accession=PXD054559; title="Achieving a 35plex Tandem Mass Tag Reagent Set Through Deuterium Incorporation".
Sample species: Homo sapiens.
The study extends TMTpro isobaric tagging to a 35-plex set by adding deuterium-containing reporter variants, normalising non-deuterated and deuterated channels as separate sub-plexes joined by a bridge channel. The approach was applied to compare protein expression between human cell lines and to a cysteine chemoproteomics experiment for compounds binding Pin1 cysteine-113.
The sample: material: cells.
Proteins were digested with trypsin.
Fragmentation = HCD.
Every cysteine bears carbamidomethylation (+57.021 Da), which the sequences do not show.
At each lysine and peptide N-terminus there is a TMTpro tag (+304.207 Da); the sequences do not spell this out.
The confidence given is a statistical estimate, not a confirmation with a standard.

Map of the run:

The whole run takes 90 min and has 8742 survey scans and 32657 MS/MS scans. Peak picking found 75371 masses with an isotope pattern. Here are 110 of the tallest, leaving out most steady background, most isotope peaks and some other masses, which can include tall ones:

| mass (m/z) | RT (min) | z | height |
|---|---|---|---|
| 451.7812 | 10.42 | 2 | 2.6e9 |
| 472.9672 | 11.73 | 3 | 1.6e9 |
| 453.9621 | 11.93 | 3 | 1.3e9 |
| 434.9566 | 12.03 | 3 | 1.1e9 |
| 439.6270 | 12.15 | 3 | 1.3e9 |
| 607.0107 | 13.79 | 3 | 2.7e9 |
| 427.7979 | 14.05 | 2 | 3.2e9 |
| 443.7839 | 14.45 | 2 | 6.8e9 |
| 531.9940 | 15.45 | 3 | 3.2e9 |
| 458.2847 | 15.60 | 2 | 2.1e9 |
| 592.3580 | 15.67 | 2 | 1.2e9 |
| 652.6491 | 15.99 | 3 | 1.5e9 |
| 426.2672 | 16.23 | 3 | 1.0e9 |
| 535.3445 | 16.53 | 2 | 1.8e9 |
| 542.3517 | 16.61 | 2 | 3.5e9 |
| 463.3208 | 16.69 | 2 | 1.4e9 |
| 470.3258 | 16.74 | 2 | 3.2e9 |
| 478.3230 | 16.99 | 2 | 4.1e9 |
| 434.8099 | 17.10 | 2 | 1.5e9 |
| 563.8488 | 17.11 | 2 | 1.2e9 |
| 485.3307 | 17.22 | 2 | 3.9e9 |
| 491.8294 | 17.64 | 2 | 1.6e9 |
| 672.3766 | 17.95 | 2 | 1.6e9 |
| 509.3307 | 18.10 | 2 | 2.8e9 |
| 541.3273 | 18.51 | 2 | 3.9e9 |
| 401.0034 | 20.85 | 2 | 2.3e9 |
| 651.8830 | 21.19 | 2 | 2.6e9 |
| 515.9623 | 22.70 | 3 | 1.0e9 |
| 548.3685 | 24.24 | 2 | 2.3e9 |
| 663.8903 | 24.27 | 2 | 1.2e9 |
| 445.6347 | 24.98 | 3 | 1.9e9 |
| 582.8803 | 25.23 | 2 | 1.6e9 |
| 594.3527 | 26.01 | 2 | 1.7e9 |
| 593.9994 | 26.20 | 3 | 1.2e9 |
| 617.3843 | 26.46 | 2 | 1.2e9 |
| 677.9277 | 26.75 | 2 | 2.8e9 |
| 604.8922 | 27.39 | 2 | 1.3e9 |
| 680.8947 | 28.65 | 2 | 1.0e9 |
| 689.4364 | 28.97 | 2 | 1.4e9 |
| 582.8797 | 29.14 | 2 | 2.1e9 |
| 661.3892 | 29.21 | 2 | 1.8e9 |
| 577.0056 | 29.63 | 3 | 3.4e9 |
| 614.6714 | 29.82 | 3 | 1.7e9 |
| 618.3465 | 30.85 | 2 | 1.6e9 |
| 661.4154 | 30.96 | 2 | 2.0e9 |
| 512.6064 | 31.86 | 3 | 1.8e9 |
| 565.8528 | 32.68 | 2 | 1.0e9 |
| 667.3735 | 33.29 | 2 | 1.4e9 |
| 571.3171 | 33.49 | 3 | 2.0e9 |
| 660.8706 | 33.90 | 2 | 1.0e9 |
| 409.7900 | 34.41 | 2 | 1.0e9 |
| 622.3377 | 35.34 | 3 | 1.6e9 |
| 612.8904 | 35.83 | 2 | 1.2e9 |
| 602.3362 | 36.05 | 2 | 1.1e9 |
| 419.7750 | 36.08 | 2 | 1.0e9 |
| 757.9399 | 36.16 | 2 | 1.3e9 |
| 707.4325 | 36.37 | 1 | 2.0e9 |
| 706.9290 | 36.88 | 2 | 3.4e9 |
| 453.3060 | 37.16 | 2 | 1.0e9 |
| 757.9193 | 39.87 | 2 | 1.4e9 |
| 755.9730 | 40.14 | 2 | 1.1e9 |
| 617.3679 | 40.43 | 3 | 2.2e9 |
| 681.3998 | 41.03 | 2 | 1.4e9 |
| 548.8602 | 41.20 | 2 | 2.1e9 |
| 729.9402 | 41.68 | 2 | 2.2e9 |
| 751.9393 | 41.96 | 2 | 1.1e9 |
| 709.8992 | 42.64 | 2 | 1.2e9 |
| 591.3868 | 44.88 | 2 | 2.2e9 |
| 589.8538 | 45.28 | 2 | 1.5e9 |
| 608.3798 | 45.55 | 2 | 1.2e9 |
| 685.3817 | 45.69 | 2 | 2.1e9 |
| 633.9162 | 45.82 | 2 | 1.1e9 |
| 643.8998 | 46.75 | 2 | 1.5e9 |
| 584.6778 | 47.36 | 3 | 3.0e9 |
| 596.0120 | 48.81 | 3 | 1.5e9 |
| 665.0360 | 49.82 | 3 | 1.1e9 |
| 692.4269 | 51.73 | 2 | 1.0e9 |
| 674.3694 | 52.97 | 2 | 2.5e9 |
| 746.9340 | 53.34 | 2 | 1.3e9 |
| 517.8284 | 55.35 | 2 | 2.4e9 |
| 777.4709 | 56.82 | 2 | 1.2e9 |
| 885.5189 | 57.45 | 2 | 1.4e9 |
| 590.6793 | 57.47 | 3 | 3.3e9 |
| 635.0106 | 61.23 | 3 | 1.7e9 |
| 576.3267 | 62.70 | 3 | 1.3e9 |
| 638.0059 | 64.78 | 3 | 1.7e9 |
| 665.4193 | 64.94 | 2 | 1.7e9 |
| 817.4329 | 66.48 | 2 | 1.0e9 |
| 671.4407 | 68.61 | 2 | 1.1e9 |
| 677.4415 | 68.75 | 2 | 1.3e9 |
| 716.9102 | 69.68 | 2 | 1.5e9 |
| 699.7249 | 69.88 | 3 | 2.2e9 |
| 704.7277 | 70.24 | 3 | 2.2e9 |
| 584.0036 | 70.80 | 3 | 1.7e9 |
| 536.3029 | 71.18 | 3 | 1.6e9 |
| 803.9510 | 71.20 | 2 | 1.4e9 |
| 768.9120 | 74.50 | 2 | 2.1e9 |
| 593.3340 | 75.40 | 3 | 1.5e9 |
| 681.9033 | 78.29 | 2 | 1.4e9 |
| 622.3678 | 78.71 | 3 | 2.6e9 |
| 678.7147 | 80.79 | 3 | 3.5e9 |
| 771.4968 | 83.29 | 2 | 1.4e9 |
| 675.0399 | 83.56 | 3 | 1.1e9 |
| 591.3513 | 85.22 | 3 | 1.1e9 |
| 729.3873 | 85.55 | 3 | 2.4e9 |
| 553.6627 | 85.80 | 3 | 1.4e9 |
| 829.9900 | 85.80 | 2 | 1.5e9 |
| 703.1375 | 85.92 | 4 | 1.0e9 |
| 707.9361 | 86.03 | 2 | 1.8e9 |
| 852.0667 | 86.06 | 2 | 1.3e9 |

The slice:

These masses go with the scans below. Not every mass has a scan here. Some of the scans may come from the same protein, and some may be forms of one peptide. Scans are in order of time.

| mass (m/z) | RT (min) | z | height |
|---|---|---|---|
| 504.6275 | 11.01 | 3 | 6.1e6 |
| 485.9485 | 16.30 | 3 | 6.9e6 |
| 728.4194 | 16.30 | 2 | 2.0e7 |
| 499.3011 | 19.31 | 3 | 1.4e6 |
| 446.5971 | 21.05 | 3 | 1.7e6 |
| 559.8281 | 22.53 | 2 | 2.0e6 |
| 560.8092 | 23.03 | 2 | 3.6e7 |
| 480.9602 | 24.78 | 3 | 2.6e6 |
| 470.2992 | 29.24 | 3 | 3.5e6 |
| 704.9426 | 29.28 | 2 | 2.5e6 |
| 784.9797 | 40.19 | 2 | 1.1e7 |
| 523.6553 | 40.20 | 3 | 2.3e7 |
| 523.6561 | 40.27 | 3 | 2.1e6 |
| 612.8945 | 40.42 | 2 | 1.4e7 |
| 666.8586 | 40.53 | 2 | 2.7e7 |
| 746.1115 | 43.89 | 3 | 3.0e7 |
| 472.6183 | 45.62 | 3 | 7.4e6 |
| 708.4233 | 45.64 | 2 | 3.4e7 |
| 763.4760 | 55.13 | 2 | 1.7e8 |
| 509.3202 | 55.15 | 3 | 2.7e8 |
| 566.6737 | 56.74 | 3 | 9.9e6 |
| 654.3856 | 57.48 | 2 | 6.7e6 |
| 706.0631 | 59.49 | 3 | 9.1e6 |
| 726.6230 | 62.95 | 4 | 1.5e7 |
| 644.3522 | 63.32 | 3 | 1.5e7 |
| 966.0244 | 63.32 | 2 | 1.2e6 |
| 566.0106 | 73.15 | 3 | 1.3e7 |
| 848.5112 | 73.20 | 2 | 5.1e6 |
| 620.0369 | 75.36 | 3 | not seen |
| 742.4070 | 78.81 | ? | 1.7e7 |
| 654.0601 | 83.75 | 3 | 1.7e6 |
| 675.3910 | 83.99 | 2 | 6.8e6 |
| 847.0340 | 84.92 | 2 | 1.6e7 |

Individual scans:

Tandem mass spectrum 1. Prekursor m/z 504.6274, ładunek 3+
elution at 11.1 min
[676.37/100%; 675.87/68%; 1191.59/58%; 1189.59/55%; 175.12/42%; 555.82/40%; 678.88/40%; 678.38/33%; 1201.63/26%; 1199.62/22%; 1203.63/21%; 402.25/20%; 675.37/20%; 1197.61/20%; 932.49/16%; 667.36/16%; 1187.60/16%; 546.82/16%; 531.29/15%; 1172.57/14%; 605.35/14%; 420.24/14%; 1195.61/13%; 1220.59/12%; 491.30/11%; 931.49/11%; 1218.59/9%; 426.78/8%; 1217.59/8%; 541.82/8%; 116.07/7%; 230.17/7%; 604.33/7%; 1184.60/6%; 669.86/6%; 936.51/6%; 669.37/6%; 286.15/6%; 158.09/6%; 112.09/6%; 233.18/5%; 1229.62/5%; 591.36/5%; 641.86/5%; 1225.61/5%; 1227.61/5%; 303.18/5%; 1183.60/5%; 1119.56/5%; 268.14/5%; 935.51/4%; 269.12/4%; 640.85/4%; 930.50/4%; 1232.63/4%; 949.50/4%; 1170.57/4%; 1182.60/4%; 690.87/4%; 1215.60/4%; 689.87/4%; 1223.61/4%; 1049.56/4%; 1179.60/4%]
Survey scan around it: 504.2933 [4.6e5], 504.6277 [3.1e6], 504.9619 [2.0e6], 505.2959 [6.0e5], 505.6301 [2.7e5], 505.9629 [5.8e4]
Matched peaks: {"175.12": "y1 +R", "303.18": "y2 +Q", "402.25": "y3 +V", "531.29": "y4 +E", "546.82": "y6^2+ +KE", "420.24": "b1 +D", "426.78": "b2^2+ +K", "491.30": "b3^2+ +E", "555.82": "b4^2+ +E", "605.35": "b5^2+ +V", "158.09": "y1-NH3", "286.15": "y2-NH3", "112.09": "imm(R-NH3)"}
Top candidate: DKEEVQR
How sure: high, 99%

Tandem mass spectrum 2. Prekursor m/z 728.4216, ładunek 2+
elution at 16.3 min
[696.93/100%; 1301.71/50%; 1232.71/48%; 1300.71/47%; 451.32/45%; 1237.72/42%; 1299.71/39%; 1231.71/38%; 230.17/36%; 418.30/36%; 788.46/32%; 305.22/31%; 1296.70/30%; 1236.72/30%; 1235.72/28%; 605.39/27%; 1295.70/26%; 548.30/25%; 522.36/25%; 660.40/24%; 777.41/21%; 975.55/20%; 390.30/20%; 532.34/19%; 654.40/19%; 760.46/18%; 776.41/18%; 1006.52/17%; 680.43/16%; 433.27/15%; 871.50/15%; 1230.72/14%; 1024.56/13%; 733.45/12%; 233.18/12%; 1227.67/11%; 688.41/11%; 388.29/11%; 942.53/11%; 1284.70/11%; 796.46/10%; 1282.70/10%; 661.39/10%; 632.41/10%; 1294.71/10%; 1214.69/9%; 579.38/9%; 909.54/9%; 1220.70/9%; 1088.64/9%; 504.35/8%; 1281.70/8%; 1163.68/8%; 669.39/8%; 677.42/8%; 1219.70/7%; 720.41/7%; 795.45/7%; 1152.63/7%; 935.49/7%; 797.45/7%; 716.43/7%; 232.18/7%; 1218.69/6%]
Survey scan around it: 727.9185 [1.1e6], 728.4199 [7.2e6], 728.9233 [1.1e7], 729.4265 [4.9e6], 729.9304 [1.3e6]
Matched peaks: {"451.32": "y1 +K", "579.38": "y2 +Q", "680.43": "y3 +T", "795.45": "y4 +D", "433.27": "b1 +Q", "548.30": "b2 +D", "776.41": "b4 +ID", "305.22": "whole tag"}
Top candidate: QDIDTQK
How sure: fairly high, 90%

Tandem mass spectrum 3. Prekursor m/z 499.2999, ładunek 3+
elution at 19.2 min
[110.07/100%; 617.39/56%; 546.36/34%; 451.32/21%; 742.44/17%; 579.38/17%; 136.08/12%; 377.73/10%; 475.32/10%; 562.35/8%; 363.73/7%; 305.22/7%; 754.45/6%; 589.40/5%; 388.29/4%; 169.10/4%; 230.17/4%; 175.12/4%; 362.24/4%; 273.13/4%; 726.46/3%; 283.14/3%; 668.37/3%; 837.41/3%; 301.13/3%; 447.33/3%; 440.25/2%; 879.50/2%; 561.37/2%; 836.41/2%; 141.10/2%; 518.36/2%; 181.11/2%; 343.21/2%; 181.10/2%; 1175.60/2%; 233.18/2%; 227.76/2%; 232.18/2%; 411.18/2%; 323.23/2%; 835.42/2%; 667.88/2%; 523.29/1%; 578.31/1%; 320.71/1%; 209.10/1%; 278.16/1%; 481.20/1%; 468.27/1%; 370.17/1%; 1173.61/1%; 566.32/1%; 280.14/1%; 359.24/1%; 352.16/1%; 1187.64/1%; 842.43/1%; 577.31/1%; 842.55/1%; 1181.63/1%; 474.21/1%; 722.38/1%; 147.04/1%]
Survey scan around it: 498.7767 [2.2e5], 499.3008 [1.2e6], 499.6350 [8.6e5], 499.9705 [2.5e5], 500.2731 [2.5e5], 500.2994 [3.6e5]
Matched peaks: {"451.32": "y1 +K", "579.38": "y2 +Q", "742.44": "y3 +Y", "879.50": "y4 +H", "440.25": "y4^2+", "362.24": "b1 +G", "475.32": "b2 +L", "546.36": "b3 +A", "617.39": "b4 +A", "754.45": "b5 +H", "377.73": "b5^2+", "523.29": "b7^2+ +YQ", "561.37": "y2-H2O", "562.35": "y2-NH3", "447.33": "a2", "518.36": "a3", "589.40": "a4", "726.46": "a5", "181.11": "AH-CO internal", "209.10": "AH internal", "273.13": "HY-CO internal", "280.14": "AAH internal", "301.13": "HY internal", "110.07": "imm(H)", "136.08": "imm(Y)", "305.22": "whole tag"}
Top candidate: GLAAHYQK
How sure: high, 99%

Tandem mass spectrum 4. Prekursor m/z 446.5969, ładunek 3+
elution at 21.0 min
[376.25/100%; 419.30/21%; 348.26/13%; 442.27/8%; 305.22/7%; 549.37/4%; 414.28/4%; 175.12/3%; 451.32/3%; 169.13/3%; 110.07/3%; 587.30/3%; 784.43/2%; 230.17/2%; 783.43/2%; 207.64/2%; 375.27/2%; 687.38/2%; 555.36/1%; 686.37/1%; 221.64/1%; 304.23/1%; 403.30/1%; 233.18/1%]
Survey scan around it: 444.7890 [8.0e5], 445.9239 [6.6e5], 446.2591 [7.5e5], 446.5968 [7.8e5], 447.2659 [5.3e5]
Matched peaks: {"175.12": "y1 +R", "587.30": "y4 +FQH", "686.37": "y5 +V", "783.43": "y6 +P", "442.27": "b1 +H", "221.64": "b1^2+", "555.36": "b2 +L", "414.28": "a1", "110.07": "imm(H)", "305.22": "whole tag"}
Top candidate: HLPVFQHR
How sure: fairly high, 90%

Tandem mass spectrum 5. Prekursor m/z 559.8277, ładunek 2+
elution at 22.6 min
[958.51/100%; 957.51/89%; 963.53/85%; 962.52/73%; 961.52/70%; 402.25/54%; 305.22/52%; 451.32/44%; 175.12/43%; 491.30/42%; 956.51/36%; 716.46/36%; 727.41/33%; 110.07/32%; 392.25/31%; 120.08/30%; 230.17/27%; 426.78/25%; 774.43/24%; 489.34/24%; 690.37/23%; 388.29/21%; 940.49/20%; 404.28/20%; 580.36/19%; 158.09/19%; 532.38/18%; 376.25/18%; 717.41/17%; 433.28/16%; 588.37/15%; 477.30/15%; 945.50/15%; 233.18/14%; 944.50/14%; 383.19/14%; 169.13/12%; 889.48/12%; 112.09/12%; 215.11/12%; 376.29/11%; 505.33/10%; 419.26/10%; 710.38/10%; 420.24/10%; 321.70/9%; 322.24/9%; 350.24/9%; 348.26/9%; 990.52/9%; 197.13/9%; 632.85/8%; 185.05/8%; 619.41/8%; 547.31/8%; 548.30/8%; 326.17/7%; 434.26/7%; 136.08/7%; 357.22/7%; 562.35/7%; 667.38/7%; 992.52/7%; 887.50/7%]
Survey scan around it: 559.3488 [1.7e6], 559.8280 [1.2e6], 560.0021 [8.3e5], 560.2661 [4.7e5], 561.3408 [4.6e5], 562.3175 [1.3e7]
Matched peaks: {"175.12": "y1 +R", "402.25": "y4 +GLG", "727.41": "y7 +PVE", "392.25": "b1 +S", "588.37": "b3 +PV", "717.41": "b4 +E", "774.43": "b5 +G", "158.09": "y1-NH3", "215.11": "y2-NH3", "710.38": "y7-NH3", "112.09": "imm(R-NH3)", "305.22": "whole tag"}
Top candidate: SPVEGLGR
How sure: high, 99%

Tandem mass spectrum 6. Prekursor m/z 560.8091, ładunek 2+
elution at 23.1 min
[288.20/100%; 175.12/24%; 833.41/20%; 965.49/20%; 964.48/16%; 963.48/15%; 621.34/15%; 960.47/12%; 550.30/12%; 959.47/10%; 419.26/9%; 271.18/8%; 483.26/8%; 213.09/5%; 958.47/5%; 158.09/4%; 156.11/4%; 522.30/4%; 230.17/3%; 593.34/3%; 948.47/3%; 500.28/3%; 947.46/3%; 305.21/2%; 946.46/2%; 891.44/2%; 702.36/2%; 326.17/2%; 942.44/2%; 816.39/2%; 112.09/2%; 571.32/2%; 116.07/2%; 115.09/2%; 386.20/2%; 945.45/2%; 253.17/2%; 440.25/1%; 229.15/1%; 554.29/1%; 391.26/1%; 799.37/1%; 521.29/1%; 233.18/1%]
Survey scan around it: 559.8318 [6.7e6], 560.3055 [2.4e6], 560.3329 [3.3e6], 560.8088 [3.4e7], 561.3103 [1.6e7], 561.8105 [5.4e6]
Matched peaks: {"175.12": "y1 +R", "288.20": "y2 +L", "500.28": "y4 +PD", "571.32": "y5 +A", "702.36": "y6 +M", "419.26": "b1 +N", "550.30": "b2 +M", "621.34": "b3 +A", "833.41": "b5 +PD", "158.09": "y1-NH3", "271.18": "y2-NH3", "386.20": "y3-NH3", "483.26": "y4-NH3", "554.29": "y5-NH3", "816.39": "b5-NH3", "391.26": "a1", "522.30": "a2", "593.34": "a3", "213.09": "PD internal", "326.17": "PDL internal", "112.09": "imm(R-NH3)", "305.21": "whole tag"}
Top candidate: NMAPDLR
How sure: high, 99%

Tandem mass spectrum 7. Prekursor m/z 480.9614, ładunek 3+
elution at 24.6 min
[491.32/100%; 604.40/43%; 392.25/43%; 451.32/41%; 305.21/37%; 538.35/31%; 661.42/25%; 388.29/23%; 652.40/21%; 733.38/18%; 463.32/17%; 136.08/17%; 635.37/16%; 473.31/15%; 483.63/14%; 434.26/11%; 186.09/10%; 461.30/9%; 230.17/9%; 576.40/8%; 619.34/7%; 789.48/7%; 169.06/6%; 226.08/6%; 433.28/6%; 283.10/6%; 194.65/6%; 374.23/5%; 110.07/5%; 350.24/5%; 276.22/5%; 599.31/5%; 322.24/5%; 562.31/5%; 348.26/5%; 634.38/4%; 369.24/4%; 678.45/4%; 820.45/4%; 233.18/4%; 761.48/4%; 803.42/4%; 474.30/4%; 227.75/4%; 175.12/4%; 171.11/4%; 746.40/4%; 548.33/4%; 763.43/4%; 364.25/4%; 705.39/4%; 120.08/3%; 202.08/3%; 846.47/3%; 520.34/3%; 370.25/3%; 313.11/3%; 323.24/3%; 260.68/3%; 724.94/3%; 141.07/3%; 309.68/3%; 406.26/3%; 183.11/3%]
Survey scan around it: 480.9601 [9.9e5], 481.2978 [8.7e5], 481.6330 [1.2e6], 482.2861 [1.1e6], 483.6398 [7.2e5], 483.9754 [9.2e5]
Matched peaks: {"451.32": "y1 +K", "538.35": "y2 +S", "652.40": "y3 +N", "392.25": "b1 +S", "491.32": "b2 +V", "604.40": "b3 +L", "661.42": "b4 +G", "789.48": "b5 +Q", "520.34": "y2-H2O", "260.68": "y2-H2O^2+", "634.38": "y3-H2O", "635.37": "y3-NH3", "763.43": "y4-NH3", "820.45": "y5-NH3", "473.31": "b2-H2O", "364.25": "a1", "463.32": "a2", "576.40": "a3", "761.48": "a5", "171.11": "LG internal", "186.09": "GQ internal", "202.08": "NS internal", "305.21": "whole tag"}
Top candidate: SVLGQNSK
How sure: high, 99%

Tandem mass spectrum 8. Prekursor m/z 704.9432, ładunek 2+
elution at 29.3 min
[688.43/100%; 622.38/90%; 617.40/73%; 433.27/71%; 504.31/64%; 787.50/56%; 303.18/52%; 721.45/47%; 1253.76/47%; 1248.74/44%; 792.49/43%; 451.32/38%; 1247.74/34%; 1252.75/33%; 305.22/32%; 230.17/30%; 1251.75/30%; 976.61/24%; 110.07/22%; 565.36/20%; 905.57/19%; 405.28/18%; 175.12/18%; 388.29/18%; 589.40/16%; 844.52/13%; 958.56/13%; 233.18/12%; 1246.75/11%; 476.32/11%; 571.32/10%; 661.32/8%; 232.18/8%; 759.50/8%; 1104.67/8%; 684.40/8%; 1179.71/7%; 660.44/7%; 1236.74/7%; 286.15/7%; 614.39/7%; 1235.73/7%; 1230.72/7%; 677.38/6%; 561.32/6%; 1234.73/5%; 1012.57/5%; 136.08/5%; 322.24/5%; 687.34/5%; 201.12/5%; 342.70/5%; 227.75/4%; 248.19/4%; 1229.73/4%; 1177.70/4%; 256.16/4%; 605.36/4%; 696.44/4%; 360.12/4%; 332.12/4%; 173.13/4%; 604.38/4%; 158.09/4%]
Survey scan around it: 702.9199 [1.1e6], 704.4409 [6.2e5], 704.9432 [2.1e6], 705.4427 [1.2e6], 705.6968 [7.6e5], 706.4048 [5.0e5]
Matched peaks: {"451.32": "y1 +K", "565.36": "y2 +N", "622.38": "y3 +G", "721.45": "y4 +V", "792.49": "y5 +A", "905.57": "y6 +L", "976.61": "y7 +A", "433.27": "b1 +Q", "504.31": "b2 +A", "617.40": "b3 +L", "688.43": "b4 +A", "787.50": "b5 +V", "844.52": "b6 +G", "958.56": "b7 +N", "604.38": "y3-H2O", "605.36": "y3-NH3", "405.28": "a1", "476.32": "a2", "589.40": "a3", "660.44": "a4", "759.50": "a5", "256.16": "ALA internal", "305.22": "whole tag"}
Top candidate: QALAVGNK
How sure: high, 99%

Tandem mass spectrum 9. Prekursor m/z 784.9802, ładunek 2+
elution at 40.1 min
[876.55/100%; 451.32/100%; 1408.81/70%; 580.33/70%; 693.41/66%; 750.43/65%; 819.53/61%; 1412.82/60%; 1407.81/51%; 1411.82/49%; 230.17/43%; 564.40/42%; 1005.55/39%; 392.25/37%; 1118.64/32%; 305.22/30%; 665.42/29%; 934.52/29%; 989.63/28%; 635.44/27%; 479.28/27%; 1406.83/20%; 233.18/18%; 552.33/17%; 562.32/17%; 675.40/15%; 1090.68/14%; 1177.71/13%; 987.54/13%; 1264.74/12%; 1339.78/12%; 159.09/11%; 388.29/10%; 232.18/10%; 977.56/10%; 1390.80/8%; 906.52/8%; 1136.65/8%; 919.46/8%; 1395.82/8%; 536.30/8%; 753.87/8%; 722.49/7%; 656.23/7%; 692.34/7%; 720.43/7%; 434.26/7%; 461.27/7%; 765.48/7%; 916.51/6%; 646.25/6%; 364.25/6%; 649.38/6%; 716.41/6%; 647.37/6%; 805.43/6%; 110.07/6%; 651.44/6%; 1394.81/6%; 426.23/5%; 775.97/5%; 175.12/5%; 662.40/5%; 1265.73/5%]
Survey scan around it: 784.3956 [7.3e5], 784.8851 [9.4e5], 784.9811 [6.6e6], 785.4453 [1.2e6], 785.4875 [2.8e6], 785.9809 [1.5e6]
Matched peaks: {"451.32": "y1 +K", "564.40": "y2 +L", "635.44": "y3 +A", "819.53": "y5 +PS", "876.55": "y6 +G", "989.63": "y7 +L", "1090.68": "y8 +T", "1177.71": "y9 +S", "392.25": "b1 +S", "479.28": "b2 +S", "580.33": "b3 +T", "693.41": "b4 +L", "750.43": "b5 +G", "934.52": "b7 +PS", "1005.55": "b8 +A", "1118.64": "b9 +L", "461.27": "b2-H2O", "562.32": "b3-H2O", "675.40": "b4-H2O", "916.51": "b7-H2O", "987.54": "b8-H2O", "364.25": "a1", "552.33": "a3", "665.42": "a4", "906.52": "a7", "977.56": "a8", "775.97": "p-H2O^2+", "305.22": "whole tag"}
Top candidate: SSTLGPSALK
How sure: high, 99%

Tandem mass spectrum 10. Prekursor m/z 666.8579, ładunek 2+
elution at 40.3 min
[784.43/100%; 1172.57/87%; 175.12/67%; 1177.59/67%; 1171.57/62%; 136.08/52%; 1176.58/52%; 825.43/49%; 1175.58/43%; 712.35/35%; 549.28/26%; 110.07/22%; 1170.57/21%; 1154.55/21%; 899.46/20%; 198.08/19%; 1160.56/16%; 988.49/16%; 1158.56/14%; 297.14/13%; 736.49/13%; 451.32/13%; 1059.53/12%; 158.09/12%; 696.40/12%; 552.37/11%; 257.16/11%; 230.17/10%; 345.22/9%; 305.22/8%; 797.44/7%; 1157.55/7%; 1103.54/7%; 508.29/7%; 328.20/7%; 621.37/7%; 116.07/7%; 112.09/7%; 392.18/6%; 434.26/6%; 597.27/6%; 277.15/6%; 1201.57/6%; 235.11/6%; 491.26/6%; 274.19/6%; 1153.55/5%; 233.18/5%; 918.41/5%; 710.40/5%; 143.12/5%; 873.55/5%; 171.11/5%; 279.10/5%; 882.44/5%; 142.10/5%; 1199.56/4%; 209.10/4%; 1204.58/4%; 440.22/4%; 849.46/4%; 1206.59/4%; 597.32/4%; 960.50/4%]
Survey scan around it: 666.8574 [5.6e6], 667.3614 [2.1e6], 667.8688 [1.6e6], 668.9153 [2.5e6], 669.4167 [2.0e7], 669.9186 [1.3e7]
Matched peaks: {"175.12": "y1 +R", "274.19": "y2 +V", "345.22": "y3 +A", "508.29": "y4 +Y", "621.37": "y5 +L", "784.43": "y6 +Y", "899.46": "y7 +D", "434.26": "b1 +E", "549.28": "b2 +D", "712.35": "b3 +Y", "825.43": "b4 +L", "988.49": "b5 +Y", "1059.53": "b6 +A", "158.09": "y1-NH3", "257.16": "y2-NH3", "328.20": "y3-NH3", "491.26": "y4-NH3", "882.44": "y7-NH3", "797.44": "a4", "960.50": "a5", "143.12": "AV-CO internal", "171.11": "AV internal", "235.11": "YA internal", "277.15": "YL internal", "279.10": "DY internal", "392.18": "DYL internal", "440.22": "YLY internal", "112.09": "imm(R-NH3)", "136.08": "imm(Y)", "305.22": "whole tag"}
Top candidate: EDYLYAVR
How sure: high, 99%

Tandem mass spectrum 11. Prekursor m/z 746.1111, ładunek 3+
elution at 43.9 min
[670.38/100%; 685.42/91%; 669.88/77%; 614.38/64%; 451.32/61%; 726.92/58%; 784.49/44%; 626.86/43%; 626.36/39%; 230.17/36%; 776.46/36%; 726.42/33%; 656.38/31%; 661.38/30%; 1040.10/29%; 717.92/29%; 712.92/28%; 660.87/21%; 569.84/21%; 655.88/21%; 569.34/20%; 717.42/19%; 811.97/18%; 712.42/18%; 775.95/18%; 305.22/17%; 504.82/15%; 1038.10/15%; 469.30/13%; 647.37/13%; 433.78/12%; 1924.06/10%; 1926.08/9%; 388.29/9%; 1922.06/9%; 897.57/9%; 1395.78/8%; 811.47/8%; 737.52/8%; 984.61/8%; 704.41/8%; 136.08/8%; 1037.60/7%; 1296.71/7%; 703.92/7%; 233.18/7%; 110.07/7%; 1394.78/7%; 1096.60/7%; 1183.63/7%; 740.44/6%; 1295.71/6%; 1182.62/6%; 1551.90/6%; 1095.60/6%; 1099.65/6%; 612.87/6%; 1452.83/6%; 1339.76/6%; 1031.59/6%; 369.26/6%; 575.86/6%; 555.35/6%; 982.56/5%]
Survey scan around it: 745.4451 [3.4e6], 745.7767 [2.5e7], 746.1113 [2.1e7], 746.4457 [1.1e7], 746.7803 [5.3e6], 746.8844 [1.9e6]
Matched peaks: {"451.32": "y1 +K", "614.38": "y2 +Y", "685.42": "y3 +A", "784.49": "y4 +V", "897.57": "y5 +L", "984.61": "y6 +S", "737.52": "b1 +K", "369.26": "b1^2+", "433.78": "b2^2+ +E", "469.30": "b3^2+ +A", "504.82": "b4^2+ +A", "569.34": "b5^2+ +E", "626.36": "b6^2+ +N", "669.88": "b7^2+ +S", "726.42": "b8^2+ +L", "775.95": "b9^2+ +V", "811.47": "b10^2+ +A", "660.87": "b7-H2O^2+", "717.42": "b8-H2O^2+", "136.08": "imm(Y)", "305.22": "whole tag", "569.84": "b5^2+ isotope", "626.86": "b6^2+ isotope", "661.38": "b7-H2O^2+ isotope", "670.38": "b7^2+ isotope", "717.92": "b8-H2O^2+ isotope", "726.92": "b8^2+ isotope", "776.46": "b9^2+ isotope", "811.97": "b10^2+ isotope"}
Top candidate: KEAAENSLVAYK via the M+1 peak
How sure: fairly high, 90%

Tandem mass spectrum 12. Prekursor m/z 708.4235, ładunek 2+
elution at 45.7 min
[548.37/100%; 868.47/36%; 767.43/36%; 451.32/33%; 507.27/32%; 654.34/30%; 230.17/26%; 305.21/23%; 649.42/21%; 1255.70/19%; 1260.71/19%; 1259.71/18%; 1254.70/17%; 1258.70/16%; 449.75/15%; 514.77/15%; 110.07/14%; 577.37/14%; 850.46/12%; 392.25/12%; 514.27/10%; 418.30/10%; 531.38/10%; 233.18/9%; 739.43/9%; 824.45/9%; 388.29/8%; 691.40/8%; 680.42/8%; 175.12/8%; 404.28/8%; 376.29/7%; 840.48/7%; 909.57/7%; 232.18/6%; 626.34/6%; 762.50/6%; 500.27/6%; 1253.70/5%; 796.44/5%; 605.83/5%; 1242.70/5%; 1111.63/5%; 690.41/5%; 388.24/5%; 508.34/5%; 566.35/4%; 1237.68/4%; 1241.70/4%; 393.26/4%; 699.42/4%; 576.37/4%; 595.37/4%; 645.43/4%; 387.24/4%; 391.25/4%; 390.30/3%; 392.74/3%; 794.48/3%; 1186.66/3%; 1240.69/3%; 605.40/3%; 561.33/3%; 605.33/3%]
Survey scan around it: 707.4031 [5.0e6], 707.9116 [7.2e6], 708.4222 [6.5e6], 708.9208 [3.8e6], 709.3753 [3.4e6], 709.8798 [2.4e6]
Matched peaks: {"451.32": "y1 +K", "548.37": "y2 +P", "649.42": "y3 +T", "762.50": "y4 +L", "909.57": "y5 +F", "392.25": "b1 +S", "507.27": "b2 +D", "654.34": "b3 +F", "767.43": "b4 +L", "868.47": "b5 +T", "850.46": "b5-H2O", "626.34": "a3", "739.43": "a4", "840.48": "a5", "699.42": "p-H2O^2+", "305.21": "whole tag"}
Top candidate: SDFLTPK
How sure: high, 99%

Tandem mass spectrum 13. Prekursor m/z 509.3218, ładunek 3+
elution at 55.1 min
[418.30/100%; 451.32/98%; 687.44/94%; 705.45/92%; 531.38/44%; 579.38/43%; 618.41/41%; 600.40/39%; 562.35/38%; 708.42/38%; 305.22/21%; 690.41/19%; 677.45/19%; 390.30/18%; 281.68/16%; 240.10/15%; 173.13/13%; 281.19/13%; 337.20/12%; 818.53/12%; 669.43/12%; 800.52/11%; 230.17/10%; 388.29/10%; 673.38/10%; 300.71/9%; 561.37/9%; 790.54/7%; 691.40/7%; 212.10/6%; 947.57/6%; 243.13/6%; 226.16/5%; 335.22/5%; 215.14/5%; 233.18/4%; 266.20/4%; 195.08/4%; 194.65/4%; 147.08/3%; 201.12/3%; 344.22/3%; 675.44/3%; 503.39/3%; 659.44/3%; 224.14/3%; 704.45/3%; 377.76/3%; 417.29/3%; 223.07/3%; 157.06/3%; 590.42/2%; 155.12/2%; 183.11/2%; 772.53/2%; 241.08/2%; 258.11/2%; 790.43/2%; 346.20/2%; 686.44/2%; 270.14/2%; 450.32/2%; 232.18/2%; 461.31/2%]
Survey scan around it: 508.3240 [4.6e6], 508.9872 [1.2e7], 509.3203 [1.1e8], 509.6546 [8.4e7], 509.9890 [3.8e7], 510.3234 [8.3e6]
Matched peaks: {"451.32": "y1 +K", "226.16": "y1^2+", "579.38": "y2 +Q", "708.42": "y3 +E", "418.30": "b1 +I", "531.38": "b2 +I", "618.41": "b3 +S", "705.45": "b4 +S", "818.53": "b5 +I", "947.57": "b6 +E", "561.37": "y2-H2O", "562.35": "y2-NH3", "281.68": "y2-NH3^2+", "690.41": "y3-H2O", "346.20": "y3-NH3^2+", "600.40": "b3-H2O", "687.44": "b4-H2O", "800.52": "b5-H2O", "390.30": "a1", "503.39": "a2", "590.42": "a3", "677.45": "a4", "790.54": "a5", "173.13": "IS-CO internal", "183.11": "IS-H2O internal", "201.12": "IS internal", "215.14": "IE-CO internal", "240.10": "EQ-H2O internal", "243.13": "IE internal", "258.11": "EQ internal", "305.22": "whole tag"}
Top candidate: IISSIEQK
How sure: high, 99%

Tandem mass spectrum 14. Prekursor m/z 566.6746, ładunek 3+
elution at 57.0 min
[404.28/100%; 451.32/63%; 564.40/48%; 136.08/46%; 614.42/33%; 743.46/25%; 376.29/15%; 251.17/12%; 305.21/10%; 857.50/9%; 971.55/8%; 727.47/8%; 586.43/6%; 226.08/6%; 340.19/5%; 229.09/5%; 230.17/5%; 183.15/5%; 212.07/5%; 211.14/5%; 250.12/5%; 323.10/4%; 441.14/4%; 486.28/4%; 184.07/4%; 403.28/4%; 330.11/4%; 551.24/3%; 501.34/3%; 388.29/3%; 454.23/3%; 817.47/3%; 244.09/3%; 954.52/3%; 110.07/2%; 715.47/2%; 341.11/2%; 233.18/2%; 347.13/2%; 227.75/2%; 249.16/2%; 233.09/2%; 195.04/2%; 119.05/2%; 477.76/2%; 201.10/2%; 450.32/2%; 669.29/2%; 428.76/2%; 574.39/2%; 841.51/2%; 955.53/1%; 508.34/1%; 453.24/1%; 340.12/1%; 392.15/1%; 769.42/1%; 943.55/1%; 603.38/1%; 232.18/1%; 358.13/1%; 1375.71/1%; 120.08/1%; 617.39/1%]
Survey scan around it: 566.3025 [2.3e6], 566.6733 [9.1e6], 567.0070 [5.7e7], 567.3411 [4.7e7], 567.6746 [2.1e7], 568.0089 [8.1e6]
Matched peaks: {"451.32": "y1 +K", "564.40": "y2 +L", "727.47": "y3 +Y", "841.51": "y4 +N", "404.28": "b1 +V", "501.34": "b2 +P", "614.42": "b3 +L", "743.46": "b4 +E", "857.50": "b5 +N", "971.55": "b6 +N", "954.52": "b6-NH3", "376.29": "a1", "586.43": "a3", "715.47": "a4", "943.55": "a6", "183.15": "PL-CO internal", "201.10": "NN-CO internal", "211.14": "PL internal", "226.08": "EN-H2O internal", "229.09": "NN internal", "244.09": "EN internal", "340.12": "ENN-H2O internal", "340.19": "PLE internal", "358.13": "ENN internal", "392.15": "NNY internal", "454.23": "PLEN internal", "136.08": "imm(Y)", "305.21": "whole tag"}
Top candidate: VPLENNYLK
How sure: high, 99%

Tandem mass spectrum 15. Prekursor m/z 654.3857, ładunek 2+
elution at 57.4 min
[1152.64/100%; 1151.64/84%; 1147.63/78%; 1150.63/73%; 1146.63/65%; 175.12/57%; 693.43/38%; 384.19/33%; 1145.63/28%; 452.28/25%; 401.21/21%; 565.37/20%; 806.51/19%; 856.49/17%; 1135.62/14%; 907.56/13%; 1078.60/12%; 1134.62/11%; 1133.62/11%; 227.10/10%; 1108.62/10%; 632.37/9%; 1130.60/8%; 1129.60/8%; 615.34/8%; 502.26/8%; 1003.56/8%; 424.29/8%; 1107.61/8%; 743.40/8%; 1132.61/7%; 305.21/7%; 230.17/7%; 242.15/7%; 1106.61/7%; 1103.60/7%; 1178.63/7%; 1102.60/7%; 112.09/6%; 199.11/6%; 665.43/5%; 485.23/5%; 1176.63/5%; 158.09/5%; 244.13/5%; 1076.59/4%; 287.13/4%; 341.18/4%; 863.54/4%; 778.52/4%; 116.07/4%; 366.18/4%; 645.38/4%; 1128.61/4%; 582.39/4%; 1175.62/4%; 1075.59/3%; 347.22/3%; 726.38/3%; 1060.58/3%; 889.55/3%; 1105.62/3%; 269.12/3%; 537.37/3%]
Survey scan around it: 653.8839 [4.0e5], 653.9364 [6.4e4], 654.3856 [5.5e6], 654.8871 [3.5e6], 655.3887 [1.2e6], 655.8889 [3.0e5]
Matched peaks: {"175.12": "y1 +R", "401.21": "y3 +PE", "502.26": "y4 +T", "615.34": "y5 +L", "743.40": "y6 +Q", "856.49": "y7 +L", "452.28": "b1 +F", "565.37": "b2 +L", "693.43": "b3 +Q", "806.51": "b4 +L", "907.56": "b5 +T", "158.09": "y1-NH3", "287.13": "y2-NH3", "384.19": "y3-NH3", "485.23": "y4-NH3", "726.38": "y6-NH3", "889.55": "b5-H2O", "424.29": "a1", "537.37": "a2", "665.43": "a3", "778.52": "a4", "645.38": "p-H2O^2+", "112.09": "imm(R-NH3)", "305.21": "whole tag"}
Top candidate: FLQLTPER
How sure: high, 99%

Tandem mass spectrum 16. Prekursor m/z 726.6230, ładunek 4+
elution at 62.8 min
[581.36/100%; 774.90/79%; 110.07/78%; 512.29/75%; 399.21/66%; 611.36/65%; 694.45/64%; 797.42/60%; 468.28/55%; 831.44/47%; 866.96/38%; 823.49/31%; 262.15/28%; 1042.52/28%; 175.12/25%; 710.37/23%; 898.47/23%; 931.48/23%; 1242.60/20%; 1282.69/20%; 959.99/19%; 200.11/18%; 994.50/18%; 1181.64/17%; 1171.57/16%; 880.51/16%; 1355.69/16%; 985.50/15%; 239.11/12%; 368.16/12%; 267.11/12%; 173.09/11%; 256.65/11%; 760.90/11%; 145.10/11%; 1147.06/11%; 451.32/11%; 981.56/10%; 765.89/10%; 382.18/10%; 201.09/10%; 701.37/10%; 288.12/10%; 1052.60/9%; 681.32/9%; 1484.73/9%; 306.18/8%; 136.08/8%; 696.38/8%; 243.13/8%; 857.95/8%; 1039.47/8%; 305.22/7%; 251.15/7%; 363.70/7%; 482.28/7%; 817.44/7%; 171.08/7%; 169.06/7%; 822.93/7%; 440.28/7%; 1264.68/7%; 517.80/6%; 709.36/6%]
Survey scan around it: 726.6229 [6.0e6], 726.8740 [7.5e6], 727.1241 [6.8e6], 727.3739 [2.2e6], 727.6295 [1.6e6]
Matched peaks: {"175.12": "y1 +R", "262.15": "y2 +S", "399.21": "y3 +H", "200.11": "y3^2+", "512.29": "y4 +L", "256.65": "y4^2+", "611.36": "y5 +V", "306.18": "y5^2+", "363.70": "y6^2+ +D", "797.42": "y7 +A", "898.47": "y8 +T", "985.50": "y9 +S", "1042.52": "y10 +G", "1171.57": "y11 +E", "1242.60": "y12 +A", "1355.69": "y13 +L", "1484.73": "y14 +E", "468.28": "b1 +Y", "581.36": "b2 +L", "694.45": "b3 +L", "823.49": "b4 +E", "880.51": "b5 +G", "981.56": "b6 +T", "1052.60": "b7 +A", "1181.64": "b8 +E", "1282.69": "b9 +T", "710.37": "b10^2+ +H", "774.90": "b11^2+ +E", "831.44": "b12^2+ +L", "866.96": "b13^2+ +A", "931.48": "b14^2+ +E", "959.99": "b15^2+ +G", "1147.06": "b19^2+", "382.18": "y3-NH3", "709.36": "y6-NH3", "1264.68": "b9-H2O", "701.37": "b10-H2O^2+", "765.89": "b11-H2O^2+", "857.95": "b13-H2O^2+", "994.50": "b16-H2O^2+", "440.28": "a1", "145.10": "TA-CO internal", "173.09": "TA internal", "201.09": "AE internal", "239.11": "TH internal", "243.13": "LE internal", "251.15": "LH internal", "267.11": "HE internal", "288.12": "EGT internal", "368.16": "ETH internal", "110.07": "imm(H)", "136.08": "imm(Y)", "305.22": "whole tag"}
Top candidate: YLLEGTAETHELAEGSTADVLHSR
How sure: high, 99%

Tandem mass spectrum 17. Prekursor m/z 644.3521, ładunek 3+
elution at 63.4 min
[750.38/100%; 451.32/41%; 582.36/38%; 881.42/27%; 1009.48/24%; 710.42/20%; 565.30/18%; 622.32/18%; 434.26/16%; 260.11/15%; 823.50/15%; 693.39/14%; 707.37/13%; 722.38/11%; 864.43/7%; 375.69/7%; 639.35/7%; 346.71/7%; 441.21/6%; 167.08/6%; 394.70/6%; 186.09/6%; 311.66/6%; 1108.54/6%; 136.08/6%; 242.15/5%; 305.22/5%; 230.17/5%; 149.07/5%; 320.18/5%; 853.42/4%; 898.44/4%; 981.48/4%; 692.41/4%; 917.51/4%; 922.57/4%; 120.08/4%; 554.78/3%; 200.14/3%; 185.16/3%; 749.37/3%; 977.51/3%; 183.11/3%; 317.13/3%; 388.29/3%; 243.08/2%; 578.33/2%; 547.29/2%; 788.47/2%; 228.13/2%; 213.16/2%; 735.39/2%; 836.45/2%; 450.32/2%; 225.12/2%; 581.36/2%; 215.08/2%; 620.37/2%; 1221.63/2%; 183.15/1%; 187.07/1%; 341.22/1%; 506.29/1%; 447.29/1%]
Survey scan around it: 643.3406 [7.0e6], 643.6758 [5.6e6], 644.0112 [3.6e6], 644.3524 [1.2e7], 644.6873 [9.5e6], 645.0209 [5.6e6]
Matched peaks: {"451.32": "y1 +K", "582.36": "y2 +M", "710.42": "y3 +Q", "823.50": "y4 +L", "922.57": "y5 +V", "434.26": "b1 +E", "565.30": "b2 +M", "622.32": "b3 +G", "750.38": "b4 +Q", "881.42": "b5 +M", "1009.48": "b6 +Q", "1108.54": "b7 +V", "1221.63": "b8 +L", "692.41": "y3-H2O", "693.39": "y3-NH3", "547.29": "b2-H2O", "722.38": "a4", "853.42": "a5", "981.48": "a6", "185.16": "VL-CO internal", "186.09": "GQ internal", "200.14": "QV-CO internal", "213.16": "VL internal", "228.13": "QV internal", "242.15": "LQ internal", "260.11": "QM internal", "317.13": "MGQ internal", "341.22": "QVL internal", "305.22": "whole tag"}
Top candidate: EMGQMQVLQMK
How sure: high, 99%

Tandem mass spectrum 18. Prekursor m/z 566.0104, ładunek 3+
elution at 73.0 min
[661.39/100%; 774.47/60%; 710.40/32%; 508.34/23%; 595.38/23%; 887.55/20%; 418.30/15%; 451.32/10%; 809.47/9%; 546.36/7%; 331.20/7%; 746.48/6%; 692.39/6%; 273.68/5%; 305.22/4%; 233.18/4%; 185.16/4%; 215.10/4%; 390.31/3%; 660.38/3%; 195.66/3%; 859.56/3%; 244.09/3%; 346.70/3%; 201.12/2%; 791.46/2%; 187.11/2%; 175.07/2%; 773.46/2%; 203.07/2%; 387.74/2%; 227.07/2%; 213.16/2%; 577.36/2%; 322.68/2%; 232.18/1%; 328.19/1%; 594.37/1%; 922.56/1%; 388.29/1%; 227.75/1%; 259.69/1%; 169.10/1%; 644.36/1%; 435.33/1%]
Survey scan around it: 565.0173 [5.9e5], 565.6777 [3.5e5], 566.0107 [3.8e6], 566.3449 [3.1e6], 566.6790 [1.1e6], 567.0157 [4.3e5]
Matched peaks: {"451.32": "y1 +K", "508.34": "y2 +G", "595.38": "y3 +S", "710.40": "y4 +D", "809.47": "y5 +V", "922.56": "y6 +L", "418.30": "b1 +I", "546.36": "b2 +Q", "661.39": "b3 +D", "774.47": "b4 +L", "887.55": "b5 +L", "577.36": "y3-H2O", "692.39": "y4-H2O", "346.70": "y4-H2O^2+", "791.46": "y5-H2O", "644.36": "b3-NH3", "390.31": "a1", "746.48": "a4", "859.56": "a5", "175.07": "DS-CO internal", "185.16": "LV-CO internal", "187.11": "VD-CO internal", "203.07": "DS internal", "213.16": "LV internal", "215.10": "VD internal", "244.09": "QD internal", "328.19": "LVD internal", "305.22": "whole tag"}
Top candidate: IQDLLVDSGK
How sure: high, 99%

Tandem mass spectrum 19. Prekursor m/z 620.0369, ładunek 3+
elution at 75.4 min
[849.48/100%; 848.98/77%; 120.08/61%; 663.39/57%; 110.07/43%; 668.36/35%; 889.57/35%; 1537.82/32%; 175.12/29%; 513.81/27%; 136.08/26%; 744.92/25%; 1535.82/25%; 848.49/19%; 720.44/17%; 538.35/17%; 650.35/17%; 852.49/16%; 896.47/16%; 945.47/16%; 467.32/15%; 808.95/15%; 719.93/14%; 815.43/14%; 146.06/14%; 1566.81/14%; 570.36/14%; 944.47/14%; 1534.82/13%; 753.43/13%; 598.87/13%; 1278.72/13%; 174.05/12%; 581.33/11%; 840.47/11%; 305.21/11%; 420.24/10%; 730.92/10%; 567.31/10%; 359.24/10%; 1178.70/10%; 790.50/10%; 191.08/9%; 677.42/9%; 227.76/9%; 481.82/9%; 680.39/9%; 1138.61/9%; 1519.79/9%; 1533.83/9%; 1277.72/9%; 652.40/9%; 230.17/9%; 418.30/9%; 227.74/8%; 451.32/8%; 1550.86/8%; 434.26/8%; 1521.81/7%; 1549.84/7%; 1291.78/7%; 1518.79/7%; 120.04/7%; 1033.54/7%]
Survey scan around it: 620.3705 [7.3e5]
Matched peaks: {"175.12": "y1 +R", "481.82": "y5^2+", "1178.70": "y7 +SE", "1291.78": "y8 +L", "719.93": "y9^2+ +F", "420.24": "b1 +D", "567.31": "b2 +F", "680.39": "b3 +L", "896.47": "b5 +SE", "1138.61": "b7 +LE", "652.40": "a3", "120.08": "imm(F)", "305.21": "whole tag", "720.44": "y9^2+ isotope"}
Top candidate: DFLSELELKR
How sure: high, 99%

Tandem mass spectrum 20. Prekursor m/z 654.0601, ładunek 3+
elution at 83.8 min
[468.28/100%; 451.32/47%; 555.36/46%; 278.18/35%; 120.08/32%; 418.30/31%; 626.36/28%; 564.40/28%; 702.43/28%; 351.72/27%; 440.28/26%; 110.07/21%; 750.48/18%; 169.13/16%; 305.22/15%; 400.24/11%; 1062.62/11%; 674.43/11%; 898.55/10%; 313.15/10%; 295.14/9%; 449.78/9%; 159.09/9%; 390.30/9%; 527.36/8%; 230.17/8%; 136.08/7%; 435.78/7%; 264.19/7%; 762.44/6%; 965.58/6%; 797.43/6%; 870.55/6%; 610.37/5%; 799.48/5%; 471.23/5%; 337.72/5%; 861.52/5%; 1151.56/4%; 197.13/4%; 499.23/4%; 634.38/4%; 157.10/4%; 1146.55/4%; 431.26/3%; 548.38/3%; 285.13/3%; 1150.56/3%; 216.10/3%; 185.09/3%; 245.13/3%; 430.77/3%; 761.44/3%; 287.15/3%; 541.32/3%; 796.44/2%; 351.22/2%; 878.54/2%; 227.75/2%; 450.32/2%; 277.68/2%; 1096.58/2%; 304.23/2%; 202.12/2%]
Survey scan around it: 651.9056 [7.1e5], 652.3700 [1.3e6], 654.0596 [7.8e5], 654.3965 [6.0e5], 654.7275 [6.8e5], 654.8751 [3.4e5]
Matched peaks: {"451.32": "y1 +K", "564.40": "y2 +I", "750.48": "y3 +W", "878.54": "y4 +Q", "965.58": "y5 +S", "1062.62": "y6 +P", "418.30": "b1 +I", "555.36": "b2 +H", "278.18": "b2^2+", "702.43": "b3 +F", "351.72": "b3^2+", "799.48": "b4 +P", "400.24": "b4^2+", "898.55": "b5 +V", "449.78": "b5^2+", "861.52": "y4-NH3", "431.26": "y4-NH3^2+", "390.30": "a1", "527.36": "a2", "674.43": "a3", "870.55": "a5", "157.10": "PS-CO internal", "169.13": "PV-CO internal", "185.09": "PS internal", "197.13": "PV internal", "216.10": "SQ internal", "245.13": "FP internal", "285.13": "HF internal", "295.14": "PSQ-H2O internal", "313.15": "PSQ internal", "499.23": "PSQW internal", "110.07": "imm(H)", "120.08": "imm(F)", "159.09": "imm(W)", "305.22": "whole tag"}
Top candidate: IHFPVPSQWIK
How sure: high, 99%

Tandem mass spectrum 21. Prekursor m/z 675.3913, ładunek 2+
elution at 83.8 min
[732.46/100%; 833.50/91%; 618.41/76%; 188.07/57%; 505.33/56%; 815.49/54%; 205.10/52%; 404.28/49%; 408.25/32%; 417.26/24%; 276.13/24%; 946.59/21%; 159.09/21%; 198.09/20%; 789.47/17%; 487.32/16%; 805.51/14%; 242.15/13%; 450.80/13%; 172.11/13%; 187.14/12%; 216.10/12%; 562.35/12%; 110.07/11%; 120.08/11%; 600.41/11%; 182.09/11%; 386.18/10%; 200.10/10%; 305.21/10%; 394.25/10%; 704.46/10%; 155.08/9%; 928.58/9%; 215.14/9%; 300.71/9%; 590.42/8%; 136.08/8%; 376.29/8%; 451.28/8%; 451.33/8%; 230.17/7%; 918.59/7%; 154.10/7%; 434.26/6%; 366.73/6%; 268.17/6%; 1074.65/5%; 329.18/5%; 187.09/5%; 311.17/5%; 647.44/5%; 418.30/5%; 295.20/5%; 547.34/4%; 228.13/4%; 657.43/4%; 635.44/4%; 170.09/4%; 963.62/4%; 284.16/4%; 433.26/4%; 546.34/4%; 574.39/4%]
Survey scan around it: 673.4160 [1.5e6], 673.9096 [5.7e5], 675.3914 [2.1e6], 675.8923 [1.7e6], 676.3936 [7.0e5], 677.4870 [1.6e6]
Matched peaks: {"205.10": "y1 +W", "276.13": "y2 +A", "404.28": "b1 +V", "505.33": "b2 +T", "618.41": "b3 +L", "732.46": "b4 +N", "833.50": "b5 +T", "946.59": "b6 +L", "1074.65": "b7 +Q", "187.09": "y1-H2O", "386.18": "y3-H2O", "487.32": "b2-H2O", "600.41": "b3-H2O", "815.49": "b5-H2O", "928.58": "b6-H2O", "376.29": "a1", "590.42": "a3", "704.46": "a4", "805.51": "a5", "918.59": "a6", "172.11": "QA-CO internal", "187.14": "TL-CO internal", "198.09": "NT-H2O internal", "200.10": "QA internal", "215.14": "TL internal", "216.10": "NT internal", "228.13": "LN internal", "242.15": "LQ internal", "311.17": "TLN-H2O internal", "329.18": "TLN internal", "159.09": "imm(W)", "305.21": "whole tag"}
Top candidate: VTLNTLQAW
How sure: high, 99%

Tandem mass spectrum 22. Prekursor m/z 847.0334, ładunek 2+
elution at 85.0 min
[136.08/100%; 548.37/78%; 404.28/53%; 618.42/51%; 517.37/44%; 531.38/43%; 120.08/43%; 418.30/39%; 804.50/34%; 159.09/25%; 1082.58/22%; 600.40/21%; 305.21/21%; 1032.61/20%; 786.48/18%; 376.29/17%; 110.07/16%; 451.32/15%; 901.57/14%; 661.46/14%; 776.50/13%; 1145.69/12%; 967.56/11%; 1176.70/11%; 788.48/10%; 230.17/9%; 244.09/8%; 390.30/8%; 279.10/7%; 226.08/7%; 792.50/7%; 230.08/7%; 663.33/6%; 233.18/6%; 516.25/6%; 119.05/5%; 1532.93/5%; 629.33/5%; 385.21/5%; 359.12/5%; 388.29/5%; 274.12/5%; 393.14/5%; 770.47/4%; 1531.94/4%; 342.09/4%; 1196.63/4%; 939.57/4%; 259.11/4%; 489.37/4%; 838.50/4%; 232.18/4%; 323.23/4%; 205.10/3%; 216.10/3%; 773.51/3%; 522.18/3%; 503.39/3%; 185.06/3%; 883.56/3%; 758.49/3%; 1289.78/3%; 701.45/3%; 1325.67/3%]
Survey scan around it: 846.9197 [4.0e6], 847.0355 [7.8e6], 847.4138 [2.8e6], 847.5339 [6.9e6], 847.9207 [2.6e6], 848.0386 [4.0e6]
Matched peaks: {"451.32": "y1 +K", "548.37": "y2 +P", "661.46": "y3 +L", "792.50": "y4 +M", "1176.70": "y8", "1289.78": "y9 +L", "404.28": "b1 +V", "517.37": "b2 +L", "701.45": "b4 +PS", "788.48": "b5 +S", "901.57": "b6 +L", "1032.61": "b7 +M", "1145.69": "b8 +L", "770.47": "b5-H2O", "883.56": "b6-H2O", "376.29": "a1", "489.37": "a2", "385.21": "LPSS internal", "516.25": "PSSLM internal", "629.33": "PSSLML internal", "305.21": "whole tag"}
Top candidate: VLPSSLMLPK
How sure: high, 99%

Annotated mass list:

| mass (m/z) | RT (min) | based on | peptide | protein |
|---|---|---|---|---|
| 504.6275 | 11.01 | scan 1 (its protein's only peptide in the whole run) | DKEEVQR | NFKB2 (or a close relative) (rests on one peptide) |
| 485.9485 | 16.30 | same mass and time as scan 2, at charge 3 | QDIDTQK | RAD50 |
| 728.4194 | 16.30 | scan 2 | QDIDTQK | RAD50 |
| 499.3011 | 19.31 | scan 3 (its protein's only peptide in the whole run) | GLAAHYQK | ZNF462 (rests on one peptide) |
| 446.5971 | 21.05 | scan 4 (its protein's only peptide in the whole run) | HLPVFQHR | NIT1 (rests on one peptide) |
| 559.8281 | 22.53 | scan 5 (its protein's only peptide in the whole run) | SPVEGLGR | TSSC4 (rests on one peptide) |
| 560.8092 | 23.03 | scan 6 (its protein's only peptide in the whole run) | NMAPDLR | ADD1 (rests on one peptide) |
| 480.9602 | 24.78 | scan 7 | SVLGQNSK | KNL1 |
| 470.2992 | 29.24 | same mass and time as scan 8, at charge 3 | QALAVGNK | KNL1 |
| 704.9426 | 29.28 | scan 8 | QALAVGNK | KNL1 |
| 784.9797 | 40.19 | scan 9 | SSTLGPSALK | KIN |
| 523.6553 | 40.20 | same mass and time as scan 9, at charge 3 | SSTLGPSALK | KIN |
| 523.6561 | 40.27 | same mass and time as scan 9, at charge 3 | SSTLGPSALK | KIN |
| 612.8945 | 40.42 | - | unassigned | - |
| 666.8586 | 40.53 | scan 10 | EDYLYAVR | NDUFC2 (or a close relative) |
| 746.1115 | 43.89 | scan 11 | KEAAENSLVAYK via the M+1 peak | YWHAE |
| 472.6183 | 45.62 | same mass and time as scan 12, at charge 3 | SDFLTPK | KIN |
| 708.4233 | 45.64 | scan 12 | SDFLTPK | KIN |
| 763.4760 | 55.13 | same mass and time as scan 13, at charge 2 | IISSIEQK | YWHAE |
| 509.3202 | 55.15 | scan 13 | IISSIEQK | YWHAE |
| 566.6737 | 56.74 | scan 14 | VPLENNYLK | KNL1 |
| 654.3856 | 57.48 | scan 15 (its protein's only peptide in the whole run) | FLQLTPER | CCS (rests on one peptide) |
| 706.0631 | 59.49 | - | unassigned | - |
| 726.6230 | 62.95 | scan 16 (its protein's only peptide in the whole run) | YLLEGTAETHELAEGSTADVLHSR | VPS13C (rests on one peptide) |
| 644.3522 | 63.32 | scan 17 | EMGQMQVLQMK | RAD50 |
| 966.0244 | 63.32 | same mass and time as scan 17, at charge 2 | EMGQMQVLQMK | RAD50 |
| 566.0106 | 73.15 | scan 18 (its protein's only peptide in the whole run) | IQDLLVDSGK | TNFRSF10A (rests on one peptide) |
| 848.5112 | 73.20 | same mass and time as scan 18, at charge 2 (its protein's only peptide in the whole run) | IQDLLVDSGK | TNFRSF10A (rests on one peptide) |
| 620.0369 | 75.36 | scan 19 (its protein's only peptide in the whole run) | DFLSELELKR | FAM83G (rests on one peptide) |
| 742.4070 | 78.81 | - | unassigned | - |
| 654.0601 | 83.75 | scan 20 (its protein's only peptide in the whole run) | IHFPVPSQWIK | STON1 (rests on one peptide) |
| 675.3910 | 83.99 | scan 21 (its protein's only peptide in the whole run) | VTLNTLQAW | CHAF1B (rests on one peptide) |
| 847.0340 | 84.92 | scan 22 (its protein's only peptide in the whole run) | VLPSSLMLPK | CLYBL (rests on one peptide) |

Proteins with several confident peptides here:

- Scans 2 and 17: 2 peptides of DNA repair protein RAD50 (RAD50, Q92878). These scans cover residues 1006-1012 and 1044-1054 of its 1312 residues.
- Scans 7, 8 and 14: 3 peptides of Outer kinetochore KNL1 complex subunit KNL1 (KNL1, Q8NG31). These scans cover residues 750-757, 1241-1248 and 2316-2324 of its 2342 residues.
- Scans 9 and 12: 2 peptides of DNA/RNA-binding protein KIN17 (KIN, O60870). These scans cover residues 4-10 and 222-231 of its 393 residues.
- Scans 11 and 13: 2 peptides of 14-3-3 protein epsilon (YWHAE, P62258). These scans cover residues 62-69 and 142-153 of its 255 residues.